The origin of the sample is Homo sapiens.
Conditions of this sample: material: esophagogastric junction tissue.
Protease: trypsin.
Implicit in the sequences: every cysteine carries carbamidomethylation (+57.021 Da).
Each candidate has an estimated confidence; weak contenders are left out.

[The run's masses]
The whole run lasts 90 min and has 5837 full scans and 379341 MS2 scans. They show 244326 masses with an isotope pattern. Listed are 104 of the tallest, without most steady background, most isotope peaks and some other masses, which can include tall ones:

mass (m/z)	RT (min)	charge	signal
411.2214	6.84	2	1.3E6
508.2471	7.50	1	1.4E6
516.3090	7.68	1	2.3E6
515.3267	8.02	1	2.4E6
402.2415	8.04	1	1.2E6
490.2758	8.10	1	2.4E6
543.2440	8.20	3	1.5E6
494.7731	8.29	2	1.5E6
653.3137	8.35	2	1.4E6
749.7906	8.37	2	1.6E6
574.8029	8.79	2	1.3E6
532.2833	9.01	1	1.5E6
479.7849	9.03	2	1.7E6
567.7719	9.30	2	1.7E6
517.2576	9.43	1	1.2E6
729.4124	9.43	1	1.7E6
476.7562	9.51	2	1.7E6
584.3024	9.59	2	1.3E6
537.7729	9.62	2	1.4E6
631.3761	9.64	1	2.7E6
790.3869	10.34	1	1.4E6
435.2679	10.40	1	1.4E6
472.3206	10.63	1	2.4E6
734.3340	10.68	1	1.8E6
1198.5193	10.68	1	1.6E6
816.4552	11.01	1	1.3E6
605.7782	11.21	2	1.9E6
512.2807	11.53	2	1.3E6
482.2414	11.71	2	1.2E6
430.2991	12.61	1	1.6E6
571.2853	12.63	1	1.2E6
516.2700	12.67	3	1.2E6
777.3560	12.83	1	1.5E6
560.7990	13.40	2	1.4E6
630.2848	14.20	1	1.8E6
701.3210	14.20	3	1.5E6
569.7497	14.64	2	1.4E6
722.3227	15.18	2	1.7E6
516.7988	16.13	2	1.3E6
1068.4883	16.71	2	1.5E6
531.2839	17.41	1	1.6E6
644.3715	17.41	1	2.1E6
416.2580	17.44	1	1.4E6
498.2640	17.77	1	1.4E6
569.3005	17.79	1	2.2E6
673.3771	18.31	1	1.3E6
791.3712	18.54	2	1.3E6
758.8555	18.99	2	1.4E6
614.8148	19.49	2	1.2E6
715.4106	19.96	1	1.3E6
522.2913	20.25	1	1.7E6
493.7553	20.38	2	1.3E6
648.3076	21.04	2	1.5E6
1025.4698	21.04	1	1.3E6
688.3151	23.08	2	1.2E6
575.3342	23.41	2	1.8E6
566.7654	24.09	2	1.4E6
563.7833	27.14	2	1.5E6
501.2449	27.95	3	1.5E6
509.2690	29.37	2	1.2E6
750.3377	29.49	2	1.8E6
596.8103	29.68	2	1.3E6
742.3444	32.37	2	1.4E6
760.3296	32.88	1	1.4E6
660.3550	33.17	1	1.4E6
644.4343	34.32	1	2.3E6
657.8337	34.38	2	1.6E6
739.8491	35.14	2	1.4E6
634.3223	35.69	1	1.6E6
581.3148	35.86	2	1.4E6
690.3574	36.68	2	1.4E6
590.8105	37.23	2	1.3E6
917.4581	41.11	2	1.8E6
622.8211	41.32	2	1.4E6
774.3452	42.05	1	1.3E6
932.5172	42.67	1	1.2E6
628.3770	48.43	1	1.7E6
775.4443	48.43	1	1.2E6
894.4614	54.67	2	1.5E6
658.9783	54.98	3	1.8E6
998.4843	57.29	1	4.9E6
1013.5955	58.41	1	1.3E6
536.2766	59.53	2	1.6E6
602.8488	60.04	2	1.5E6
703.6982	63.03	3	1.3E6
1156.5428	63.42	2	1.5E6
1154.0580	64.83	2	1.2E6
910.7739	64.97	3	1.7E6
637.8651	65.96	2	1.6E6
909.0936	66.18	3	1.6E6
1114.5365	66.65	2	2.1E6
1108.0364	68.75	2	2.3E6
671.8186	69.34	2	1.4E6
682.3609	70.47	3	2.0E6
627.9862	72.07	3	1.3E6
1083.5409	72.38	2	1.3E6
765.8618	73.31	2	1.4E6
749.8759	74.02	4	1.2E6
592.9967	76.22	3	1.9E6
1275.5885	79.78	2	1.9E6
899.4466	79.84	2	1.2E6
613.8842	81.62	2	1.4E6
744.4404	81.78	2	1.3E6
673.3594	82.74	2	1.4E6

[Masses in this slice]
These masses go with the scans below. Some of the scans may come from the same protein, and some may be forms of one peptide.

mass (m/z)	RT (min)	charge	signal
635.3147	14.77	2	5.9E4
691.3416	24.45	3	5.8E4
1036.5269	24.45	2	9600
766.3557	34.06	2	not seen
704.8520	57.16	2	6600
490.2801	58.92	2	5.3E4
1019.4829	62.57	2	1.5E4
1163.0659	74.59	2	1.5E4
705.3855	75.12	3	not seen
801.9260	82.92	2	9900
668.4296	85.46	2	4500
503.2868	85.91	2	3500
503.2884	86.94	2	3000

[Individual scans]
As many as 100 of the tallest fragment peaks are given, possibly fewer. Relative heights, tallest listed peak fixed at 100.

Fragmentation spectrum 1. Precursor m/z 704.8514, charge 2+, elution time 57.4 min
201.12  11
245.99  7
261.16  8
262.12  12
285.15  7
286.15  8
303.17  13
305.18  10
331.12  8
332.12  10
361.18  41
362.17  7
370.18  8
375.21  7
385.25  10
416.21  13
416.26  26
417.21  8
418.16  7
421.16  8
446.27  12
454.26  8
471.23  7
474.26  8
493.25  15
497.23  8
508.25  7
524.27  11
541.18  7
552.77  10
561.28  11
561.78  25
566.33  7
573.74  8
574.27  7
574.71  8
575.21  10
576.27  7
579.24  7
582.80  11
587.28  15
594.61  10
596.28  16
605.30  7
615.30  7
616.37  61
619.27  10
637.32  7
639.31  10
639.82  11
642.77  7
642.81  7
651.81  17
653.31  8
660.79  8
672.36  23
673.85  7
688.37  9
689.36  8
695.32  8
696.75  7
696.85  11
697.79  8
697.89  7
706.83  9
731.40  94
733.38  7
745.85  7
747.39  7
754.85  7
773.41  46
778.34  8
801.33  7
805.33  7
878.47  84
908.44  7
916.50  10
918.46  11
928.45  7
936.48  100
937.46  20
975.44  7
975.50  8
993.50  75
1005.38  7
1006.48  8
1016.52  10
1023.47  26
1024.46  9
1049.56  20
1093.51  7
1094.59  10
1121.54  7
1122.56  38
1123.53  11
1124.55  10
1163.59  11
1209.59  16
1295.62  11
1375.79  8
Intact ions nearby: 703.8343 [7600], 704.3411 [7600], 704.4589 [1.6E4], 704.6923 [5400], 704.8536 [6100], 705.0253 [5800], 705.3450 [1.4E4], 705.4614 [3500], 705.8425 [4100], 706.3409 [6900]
Potential peptides:
* LSSQDFDSLLQR - high, 99%
Peak assignments: y2-NH3 = 286.15, y2 = 303.17, b4 = 416.21, y3 = 416.26, int SSQD = 418.16, y9-NH3^2 = 552.77, y9^2 = 561.28, y10-NH3^2 = 596.28, y5 = 616.37, y11-H2O^2 = 639.31, y6 = 731.40, y7 = 878.47, b9-H2O = 975.44, y8-H2O = 975.50, y8 = 993.50, y9 = 1121.54, y11 = 1295.62

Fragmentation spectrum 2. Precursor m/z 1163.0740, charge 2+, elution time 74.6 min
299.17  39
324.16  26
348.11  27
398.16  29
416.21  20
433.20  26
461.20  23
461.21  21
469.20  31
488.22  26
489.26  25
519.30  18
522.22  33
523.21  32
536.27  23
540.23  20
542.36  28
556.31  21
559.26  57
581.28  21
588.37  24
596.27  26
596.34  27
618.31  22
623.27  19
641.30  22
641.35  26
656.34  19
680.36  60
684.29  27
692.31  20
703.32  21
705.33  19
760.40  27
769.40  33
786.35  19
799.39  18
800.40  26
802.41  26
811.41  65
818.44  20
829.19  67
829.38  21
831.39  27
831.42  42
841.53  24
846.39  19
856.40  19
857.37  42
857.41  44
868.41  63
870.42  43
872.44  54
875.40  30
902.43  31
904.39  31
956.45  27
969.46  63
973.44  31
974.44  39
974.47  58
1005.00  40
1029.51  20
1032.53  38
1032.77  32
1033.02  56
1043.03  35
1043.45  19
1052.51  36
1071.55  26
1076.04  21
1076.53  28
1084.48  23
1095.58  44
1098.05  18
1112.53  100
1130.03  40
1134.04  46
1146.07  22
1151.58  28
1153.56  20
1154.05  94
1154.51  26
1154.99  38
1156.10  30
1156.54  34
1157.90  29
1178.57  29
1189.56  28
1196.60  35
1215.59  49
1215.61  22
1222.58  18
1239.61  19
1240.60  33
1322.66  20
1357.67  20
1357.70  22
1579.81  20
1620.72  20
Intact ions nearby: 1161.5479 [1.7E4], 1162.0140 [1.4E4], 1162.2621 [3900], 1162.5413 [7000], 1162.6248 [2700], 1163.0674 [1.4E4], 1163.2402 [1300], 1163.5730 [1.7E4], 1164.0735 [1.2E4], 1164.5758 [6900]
Potential peptides:
* SSSGPAATSGAVLQAATGMYEQLK - medium, 70%
Peak assignments: b5-H2O = 398.16, b6-H2O = 469.20, b7-H2O = 540.23, b8-H2O = 641.30, y5 = 680.36, y6 = 811.41, y8 = 969.46, b12 = 973.44, y21^2 = 1032.53, y22^2 = 1076.04, p-H2O^2 = 1154.05, b14-H2O = 1196.60, y11-NH3 = 1222.58, y11 = 1239.61, y15 = 1579.81

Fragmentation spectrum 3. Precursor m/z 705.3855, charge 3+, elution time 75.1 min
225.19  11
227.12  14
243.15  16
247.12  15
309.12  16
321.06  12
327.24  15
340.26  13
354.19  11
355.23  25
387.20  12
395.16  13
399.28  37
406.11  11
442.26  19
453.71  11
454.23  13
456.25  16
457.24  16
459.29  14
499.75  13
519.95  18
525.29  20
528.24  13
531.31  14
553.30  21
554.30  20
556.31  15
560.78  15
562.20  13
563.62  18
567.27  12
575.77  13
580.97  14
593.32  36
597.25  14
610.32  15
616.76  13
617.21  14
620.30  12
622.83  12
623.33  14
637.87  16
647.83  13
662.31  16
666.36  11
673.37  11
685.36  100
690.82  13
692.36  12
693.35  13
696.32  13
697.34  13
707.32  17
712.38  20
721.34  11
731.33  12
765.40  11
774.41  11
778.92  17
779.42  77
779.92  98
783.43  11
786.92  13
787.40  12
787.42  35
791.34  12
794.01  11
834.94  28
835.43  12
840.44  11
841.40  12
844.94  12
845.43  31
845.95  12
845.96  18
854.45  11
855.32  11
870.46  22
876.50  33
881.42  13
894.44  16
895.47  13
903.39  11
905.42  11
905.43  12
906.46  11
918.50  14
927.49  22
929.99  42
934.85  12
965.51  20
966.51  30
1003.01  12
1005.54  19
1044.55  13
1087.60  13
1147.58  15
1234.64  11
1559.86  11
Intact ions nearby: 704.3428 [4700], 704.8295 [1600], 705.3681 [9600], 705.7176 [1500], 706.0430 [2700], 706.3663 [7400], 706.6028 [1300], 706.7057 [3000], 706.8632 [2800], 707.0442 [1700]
Potential peptides:
* ALAGLMPEVQVEGLLHPSPR - fairly high, 90%
Peak assignments: y4 = 456.25, y5 = 593.32, y12^2 = 666.36, y14^2 = 779.42, y14^2 13C = 779.92, y15^2 = 844.94, y8 = 876.50, y17^2 = 929.99, y18^2 = 965.51, y9 = 1005.54

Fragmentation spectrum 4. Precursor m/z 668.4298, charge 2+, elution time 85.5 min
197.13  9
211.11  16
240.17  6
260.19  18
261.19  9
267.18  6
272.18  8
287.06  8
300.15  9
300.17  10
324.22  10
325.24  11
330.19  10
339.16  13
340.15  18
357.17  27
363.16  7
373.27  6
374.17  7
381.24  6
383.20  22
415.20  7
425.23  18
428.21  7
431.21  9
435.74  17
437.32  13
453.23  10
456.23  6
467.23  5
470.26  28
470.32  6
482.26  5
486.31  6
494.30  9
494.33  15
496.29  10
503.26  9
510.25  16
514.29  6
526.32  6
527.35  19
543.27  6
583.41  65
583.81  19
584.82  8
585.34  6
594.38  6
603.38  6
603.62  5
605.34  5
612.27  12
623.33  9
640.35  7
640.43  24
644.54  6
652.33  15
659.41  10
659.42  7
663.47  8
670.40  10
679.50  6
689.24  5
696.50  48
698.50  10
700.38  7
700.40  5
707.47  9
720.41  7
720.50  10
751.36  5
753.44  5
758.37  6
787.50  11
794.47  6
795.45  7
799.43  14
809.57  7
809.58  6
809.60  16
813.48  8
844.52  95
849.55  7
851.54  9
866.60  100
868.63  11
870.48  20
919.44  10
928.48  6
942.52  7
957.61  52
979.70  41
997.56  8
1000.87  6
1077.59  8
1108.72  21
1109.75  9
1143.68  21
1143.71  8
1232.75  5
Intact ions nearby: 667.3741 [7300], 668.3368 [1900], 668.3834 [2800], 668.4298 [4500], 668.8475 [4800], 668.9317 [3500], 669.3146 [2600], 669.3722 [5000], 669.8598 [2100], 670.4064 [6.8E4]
Potential peptides:
* LNELGLLPLLLK - high, 99%
Peak assignments: b2-NH3 = 211.11, y2 = 260.19, int ELG = 300.15, int LLP = 324.22, b3-H2O = 339.16, b3-NH3 = 340.15, b3 = 357.17, y3 = 373.27, b4-NH3 = 453.23, b4 = 470.26, b5-NH3 = 510.25, y5 = 583.41, y11-NH3^2 = 603.38, b6-NH3 = 623.33, b6 = 640.35, p-H2O^2 = 659.42, y6 = 696.50, b7 = 753.44, y7 = 809.58, y8 = 866.60, y9 = 979.70, y10 = 1108.72

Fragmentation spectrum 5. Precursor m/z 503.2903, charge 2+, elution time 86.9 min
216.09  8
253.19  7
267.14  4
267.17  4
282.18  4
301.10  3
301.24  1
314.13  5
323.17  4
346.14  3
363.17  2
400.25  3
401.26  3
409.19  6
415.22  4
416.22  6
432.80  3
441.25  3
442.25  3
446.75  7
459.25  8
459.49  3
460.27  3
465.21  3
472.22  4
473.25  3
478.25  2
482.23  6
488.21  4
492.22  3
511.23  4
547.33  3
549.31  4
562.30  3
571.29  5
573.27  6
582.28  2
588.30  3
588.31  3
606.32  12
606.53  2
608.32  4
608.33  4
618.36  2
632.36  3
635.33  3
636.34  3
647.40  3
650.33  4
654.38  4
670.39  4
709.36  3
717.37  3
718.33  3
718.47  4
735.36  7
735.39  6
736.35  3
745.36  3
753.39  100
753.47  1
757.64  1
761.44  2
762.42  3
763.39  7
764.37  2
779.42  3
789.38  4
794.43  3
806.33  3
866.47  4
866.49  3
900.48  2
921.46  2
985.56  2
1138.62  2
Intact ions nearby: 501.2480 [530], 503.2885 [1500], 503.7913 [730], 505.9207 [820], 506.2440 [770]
Potential peptides:
* (+26.02)-ILFFNTPK - fairly high, 85%
Peak assignments: b3 = 400.25, int FFN = 409.19, y4 = 459.25, b4 = 547.33, y5-H2O = 588.31, y5 = 606.32, y6 = 753.39, b6 = 762.42

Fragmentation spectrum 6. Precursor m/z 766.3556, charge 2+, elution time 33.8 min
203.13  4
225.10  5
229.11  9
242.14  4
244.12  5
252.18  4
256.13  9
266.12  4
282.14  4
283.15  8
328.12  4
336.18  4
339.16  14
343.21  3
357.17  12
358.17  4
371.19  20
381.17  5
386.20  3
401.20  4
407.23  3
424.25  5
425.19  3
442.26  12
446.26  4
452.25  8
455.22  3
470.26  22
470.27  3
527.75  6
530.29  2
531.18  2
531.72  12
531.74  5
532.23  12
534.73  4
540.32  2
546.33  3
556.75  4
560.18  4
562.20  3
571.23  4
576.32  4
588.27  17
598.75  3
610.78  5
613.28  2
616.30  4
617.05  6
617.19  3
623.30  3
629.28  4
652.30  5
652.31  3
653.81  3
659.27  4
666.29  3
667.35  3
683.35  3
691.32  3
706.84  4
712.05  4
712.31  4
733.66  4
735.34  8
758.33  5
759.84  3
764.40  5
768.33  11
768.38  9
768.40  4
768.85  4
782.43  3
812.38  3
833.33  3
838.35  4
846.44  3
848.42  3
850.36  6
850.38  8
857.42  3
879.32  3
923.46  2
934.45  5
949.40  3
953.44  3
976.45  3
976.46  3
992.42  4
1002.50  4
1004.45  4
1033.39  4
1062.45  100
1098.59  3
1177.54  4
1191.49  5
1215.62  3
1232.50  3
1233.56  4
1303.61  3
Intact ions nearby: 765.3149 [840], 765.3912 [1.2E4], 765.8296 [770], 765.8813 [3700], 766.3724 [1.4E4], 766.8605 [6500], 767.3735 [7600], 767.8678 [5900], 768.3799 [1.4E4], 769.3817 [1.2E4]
Potential peptides:
* EVAGLPDDCAVTER - fairly high, 90%
Peak assignments: b3-H2O = 282.14, b4-H2O = 339.16, b4 = 357.17, int AVTE = 401.20, a5 = 442.26, b5-H2O = 452.25, b5 = 470.26, y9^2 = 531.72, y9^2 13C = 532.23, y10^2 = 588.27, y12^2 = 652.30, y6 = 735.34, y7-NH3 = 833.33, y7 = 850.36, y9 = 1062.45

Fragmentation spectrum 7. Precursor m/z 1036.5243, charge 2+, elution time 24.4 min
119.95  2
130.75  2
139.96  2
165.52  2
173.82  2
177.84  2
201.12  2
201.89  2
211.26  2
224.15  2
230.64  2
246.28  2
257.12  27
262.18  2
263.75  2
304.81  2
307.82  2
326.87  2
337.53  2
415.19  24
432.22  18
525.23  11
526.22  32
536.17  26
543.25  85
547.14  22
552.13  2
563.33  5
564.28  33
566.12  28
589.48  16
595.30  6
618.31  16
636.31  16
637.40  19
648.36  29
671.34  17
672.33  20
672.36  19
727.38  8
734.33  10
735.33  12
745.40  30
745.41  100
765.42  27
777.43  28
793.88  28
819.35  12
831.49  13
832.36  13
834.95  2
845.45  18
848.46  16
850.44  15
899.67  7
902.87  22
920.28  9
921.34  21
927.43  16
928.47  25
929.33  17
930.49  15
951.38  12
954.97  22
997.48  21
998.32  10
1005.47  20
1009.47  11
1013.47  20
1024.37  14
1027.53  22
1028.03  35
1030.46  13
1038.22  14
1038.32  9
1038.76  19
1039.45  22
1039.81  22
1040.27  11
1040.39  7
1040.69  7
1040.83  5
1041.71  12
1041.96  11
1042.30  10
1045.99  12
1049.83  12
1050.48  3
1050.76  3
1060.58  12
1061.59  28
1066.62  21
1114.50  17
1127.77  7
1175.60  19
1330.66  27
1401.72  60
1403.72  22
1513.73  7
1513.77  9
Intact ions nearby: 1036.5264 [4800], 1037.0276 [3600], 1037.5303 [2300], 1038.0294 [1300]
Potential peptides: no peptide assigned

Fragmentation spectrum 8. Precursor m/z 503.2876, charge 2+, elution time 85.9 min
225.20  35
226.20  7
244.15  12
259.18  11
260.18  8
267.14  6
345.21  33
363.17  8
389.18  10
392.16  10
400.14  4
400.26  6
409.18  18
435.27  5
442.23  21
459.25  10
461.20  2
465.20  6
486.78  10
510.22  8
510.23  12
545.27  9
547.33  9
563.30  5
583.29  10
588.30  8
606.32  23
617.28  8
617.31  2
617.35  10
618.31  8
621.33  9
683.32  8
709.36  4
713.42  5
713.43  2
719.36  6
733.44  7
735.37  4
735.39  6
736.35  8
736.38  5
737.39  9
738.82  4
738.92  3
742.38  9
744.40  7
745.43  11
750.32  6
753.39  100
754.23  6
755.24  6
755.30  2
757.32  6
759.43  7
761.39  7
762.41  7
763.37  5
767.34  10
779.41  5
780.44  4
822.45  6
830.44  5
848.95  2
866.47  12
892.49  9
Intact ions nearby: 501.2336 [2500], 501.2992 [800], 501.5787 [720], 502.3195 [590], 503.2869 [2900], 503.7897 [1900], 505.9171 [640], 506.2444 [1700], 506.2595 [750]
The same precursor as scan 5. Shared peaks include scan 5's b3, b4, b6, y5 and y6.
Potential peptides:
* (+26.02)-ILFFNTPK - fairly high, 85%
Peak assignments: a2 = 225.20, y3 = 345.21, b3 = 400.26, int FFN = 409.18, y4-NH3 = 442.23, int FFNT = 510.23, b4 = 547.33, y5-H2O = 588.30, y5 = 606.32, y6-NH3 = 736.35, b6-H2O = 744.40, y6 = 753.39, b6 = 762.41, y7 = 866.47

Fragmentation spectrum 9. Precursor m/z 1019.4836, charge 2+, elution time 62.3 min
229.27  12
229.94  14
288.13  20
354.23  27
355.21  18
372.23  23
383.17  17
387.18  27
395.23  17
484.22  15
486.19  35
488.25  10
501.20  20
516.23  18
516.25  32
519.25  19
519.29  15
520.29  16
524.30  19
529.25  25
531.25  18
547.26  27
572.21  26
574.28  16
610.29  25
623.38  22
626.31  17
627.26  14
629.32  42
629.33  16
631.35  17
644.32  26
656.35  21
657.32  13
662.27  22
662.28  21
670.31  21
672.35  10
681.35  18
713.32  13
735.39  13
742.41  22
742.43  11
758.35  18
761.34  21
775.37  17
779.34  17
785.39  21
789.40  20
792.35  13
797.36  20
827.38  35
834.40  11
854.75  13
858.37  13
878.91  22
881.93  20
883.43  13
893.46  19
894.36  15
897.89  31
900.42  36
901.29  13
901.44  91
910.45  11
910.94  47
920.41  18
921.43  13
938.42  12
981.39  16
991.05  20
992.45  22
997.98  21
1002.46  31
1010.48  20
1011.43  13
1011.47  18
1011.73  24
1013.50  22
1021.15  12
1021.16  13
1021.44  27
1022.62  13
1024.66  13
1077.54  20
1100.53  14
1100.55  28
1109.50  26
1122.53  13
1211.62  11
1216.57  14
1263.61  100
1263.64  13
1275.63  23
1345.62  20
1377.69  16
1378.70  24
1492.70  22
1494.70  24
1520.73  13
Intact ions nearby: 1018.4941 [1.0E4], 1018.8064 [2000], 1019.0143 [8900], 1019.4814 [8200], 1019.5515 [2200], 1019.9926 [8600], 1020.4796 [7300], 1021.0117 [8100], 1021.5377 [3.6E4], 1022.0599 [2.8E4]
Potential peptides:
* SMGGTLDLYSIDEHFQPK - high, 99%
Peak assignments: y3 = 372.23, y4 = 519.29, b6-H2O = 529.25, b6 = 547.26, y5 = 656.35, b7 = 662.28, b8 = 775.37, y6 = 785.39, y15^2 = 881.93, b16^2 = 897.89, y7 = 900.42, y16-H2O^2 = 901.44, y16^2 = 910.45, b9-H2O = 920.41, b9 = 938.42, p-H2O^2 = 1010.48, y8 = 1013.50, y9 = 1100.55, y10 = 1263.61

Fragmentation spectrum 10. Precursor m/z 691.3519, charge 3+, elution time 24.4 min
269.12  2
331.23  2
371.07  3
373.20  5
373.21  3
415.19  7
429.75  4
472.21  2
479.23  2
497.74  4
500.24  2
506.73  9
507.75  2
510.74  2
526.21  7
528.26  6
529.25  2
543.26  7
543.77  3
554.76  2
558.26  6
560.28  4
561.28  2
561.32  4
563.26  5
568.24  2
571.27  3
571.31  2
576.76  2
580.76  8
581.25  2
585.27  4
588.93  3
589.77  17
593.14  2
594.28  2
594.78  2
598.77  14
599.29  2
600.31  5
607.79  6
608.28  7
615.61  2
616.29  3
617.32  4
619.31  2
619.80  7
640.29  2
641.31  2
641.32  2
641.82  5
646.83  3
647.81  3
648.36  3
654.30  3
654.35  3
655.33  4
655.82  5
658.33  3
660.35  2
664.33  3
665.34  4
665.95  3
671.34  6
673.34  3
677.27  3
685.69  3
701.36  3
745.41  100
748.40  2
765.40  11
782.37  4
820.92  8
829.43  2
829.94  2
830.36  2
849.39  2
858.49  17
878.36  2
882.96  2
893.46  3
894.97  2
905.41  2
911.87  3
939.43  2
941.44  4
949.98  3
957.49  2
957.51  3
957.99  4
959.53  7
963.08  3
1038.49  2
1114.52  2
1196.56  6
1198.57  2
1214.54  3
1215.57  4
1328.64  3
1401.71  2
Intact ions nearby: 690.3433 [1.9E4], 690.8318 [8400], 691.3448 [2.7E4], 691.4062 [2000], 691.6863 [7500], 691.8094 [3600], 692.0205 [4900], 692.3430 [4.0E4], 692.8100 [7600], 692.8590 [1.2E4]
Potential peptides:
* ASQQQKPEDTTIPSTELAK - high, 99%
Peak assignments: b3-H2O = 269.12, y3 = 331.23, y7^2 = 373.20, b4 = 415.19, y8^2 = 429.75, int SQQQ = 472.21, b9-H2O^2 = 497.74, b9^2 = 506.73, int PSTEL = 528.26, b5 = 543.26, y5 = 561.32, b11-H2O^2 = 598.77, b11^2 = 607.79, b11^2 13C = 608.28, y6 = 648.36, b12-H2O^2 = 655.33, b12-NH3^2 = 655.82, b12^2 = 664.33, b6 = 671.34, p-NH3^3 = 685.69, y13^2 = 701.36, y7 = 745.41, y14^2 = 765.40, y15-NH3^2 = 820.92, y15^2 = 829.43, y8 = 858.49, y16^2 = 893.46, y17^2 = 957.49, y17^2 13C = 957.99, y9 = 959.53, b11-H2O = 1196.56, b11 = 1214.54, y13 = 1401.71

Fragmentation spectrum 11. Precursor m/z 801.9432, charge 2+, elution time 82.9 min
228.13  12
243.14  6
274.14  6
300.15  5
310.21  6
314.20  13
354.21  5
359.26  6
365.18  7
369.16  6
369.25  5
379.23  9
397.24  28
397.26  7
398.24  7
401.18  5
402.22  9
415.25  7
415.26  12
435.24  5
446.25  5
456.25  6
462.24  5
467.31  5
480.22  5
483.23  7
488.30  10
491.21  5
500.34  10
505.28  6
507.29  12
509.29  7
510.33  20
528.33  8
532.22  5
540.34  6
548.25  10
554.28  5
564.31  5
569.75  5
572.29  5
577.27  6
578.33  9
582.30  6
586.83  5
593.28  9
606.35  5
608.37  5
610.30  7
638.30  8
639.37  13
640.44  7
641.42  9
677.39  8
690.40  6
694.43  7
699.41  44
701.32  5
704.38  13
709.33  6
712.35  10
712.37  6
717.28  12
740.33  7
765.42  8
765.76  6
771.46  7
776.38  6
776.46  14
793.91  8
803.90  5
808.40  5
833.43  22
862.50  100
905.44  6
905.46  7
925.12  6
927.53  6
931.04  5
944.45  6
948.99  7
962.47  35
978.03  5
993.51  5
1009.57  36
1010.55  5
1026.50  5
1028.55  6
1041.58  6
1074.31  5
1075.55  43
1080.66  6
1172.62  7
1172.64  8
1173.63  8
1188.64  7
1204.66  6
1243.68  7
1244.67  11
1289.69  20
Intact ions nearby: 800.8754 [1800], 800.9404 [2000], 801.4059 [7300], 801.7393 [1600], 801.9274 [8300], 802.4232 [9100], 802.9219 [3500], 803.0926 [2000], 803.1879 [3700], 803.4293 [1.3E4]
Potential peptides:
* SLITLLEEESEIVK - high, 99%
Peak assignments: b3 = 314.20, y3 = 359.26, b4-H2O = 397.24, b4 = 415.26, y4 = 488.30, b5-H2O = 510.33, b6 = 641.42, y6 = 704.38, y7 = 833.43, y8-H2O = 944.45, y8 = 962.47, b9-H2O = 1010.55, b9 = 1028.55, y9 = 1075.55, y10 = 1188.64, y11 = 1289.69

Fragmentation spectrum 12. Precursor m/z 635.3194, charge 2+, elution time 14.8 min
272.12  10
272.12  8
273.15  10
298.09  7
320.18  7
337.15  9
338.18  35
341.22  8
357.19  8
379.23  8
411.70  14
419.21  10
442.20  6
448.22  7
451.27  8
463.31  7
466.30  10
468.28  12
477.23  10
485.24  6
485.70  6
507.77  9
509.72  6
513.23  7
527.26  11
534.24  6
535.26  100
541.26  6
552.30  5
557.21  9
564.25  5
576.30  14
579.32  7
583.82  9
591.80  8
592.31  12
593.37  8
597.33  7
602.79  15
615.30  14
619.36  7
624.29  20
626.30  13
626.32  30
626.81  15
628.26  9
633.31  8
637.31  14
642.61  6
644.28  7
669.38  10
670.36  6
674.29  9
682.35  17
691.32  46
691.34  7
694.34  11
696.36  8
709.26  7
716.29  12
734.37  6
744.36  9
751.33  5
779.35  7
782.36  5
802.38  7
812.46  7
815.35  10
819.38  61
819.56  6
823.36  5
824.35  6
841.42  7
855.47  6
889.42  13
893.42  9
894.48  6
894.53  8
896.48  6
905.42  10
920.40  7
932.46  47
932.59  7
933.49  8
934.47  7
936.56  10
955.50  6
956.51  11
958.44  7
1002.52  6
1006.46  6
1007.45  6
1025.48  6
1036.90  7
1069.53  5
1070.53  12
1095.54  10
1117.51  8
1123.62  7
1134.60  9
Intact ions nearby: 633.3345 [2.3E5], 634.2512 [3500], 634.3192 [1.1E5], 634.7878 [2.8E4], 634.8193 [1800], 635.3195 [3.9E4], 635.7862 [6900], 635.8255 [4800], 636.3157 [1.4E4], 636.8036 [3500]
Potential peptides:
* SLHLQDQDSVK - high, 99%
Peak assignments: b3-H2O = 320.18, y6-H2O^2 = 337.15, b3 = 338.18, b7^2 = 411.70, b4 = 451.27, y9^2 = 535.26, y5 = 576.30, b5 = 579.32, y10^2 = 591.80, p-H2O^2 = 626.32, p-NH3^2 = 626.81, y6-NH3 = 674.29, y6 = 691.32, b6 = 694.34, y7 = 819.38, b8-NH3 = 920.40, y8 = 932.46, b9-H2O = 1006.46, b9-NH3 = 1007.45, y9 = 1069.53

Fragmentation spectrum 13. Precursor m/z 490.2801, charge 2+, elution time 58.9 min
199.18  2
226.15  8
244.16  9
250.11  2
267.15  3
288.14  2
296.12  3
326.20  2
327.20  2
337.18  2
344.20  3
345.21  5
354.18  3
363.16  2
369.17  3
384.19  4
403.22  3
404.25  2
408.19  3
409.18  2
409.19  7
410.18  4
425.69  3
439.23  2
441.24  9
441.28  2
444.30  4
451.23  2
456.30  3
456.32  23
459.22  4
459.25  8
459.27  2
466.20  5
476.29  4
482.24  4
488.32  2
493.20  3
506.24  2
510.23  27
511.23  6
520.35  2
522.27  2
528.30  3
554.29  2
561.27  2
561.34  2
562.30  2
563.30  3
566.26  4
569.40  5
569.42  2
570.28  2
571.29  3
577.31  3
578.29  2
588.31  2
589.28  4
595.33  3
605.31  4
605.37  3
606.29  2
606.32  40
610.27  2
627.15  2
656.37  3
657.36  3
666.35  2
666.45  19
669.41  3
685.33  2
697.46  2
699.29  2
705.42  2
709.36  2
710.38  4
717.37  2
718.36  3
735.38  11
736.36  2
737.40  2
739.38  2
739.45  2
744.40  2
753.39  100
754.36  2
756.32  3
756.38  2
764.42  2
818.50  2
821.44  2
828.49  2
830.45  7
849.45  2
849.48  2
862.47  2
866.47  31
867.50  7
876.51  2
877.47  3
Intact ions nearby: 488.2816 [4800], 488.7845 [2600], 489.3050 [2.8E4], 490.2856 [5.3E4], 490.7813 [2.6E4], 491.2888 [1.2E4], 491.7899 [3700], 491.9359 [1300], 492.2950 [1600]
Against scan 8, the neutral mass is about 26.01 Da lighter. Recurring here: that scan's y3, y5, y6 and y7.
Potential peptides:
* ILFFNTPK - high, 99%
Peak assignments: a2 = 199.18, y2-H2O = 226.15, y2 = 244.16, y3 = 345.21, y4-H2O = 441.24, y4 = 459.25, int FFNT = 510.23, int LFFN = 522.27, y5-H2O = 588.31, y5 = 606.32, y6-H2O = 735.38, y6-NH3 = 736.36, y6 = 753.39, y7-NH3 = 849.45, y7 = 866.47

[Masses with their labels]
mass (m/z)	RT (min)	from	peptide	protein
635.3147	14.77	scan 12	SLHLQDQDSVK	DHX57
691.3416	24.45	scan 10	ASQQQKPEDTTIPSTELAK	PSMD8
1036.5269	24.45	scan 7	no label	-
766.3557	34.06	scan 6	EVAGLPDDCAVTER	MVK
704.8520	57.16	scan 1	LSSQDFDSLLQR	MUL1
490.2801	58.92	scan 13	ILFFNTPK	PSMD8
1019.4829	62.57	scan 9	SMGGTLDLYSIDEHFQPK	OGFOD1
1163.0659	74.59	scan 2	SSSGPAATSGAVLQAATGMYEQLK (uncertain)	PSMD8, if the peptide is right
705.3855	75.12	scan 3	ALAGLMPEVQVEGLLHPSPR	SMUG1
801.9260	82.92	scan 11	SLITLLEEESEIVK	DHX57
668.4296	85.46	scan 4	LNELGLLPLLLK	SMUG1
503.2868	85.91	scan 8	(+26.02)-ILFFNTPK	PSMD8
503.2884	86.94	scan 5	(+26.02)-ILFFNTPK	PSMD8

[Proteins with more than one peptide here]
- Scans 3 and 4: 2 peptides of Single-strand selective monofunctional uracil DNA glycosylase (SMUG1, Q53HV7). These scans cover residues 224-243 and 259-270 of its 270 residues.
- Scans 5, 8, 10 and 13: 2 peptides of 26S proteasome non-ATPase regulatory subunit 8 (PSMD8, P48556). These scans cover residues 290-297 and 319-337 of its 350 residues. Scan 2 may belong here too.
- Scans 11 and 12: 2 peptides of Putative ATP-dependent RNA helicase DHX57 (DHX57, Q6P158). These scans cover residues 410-423 and 780-790 of its 1386 residues.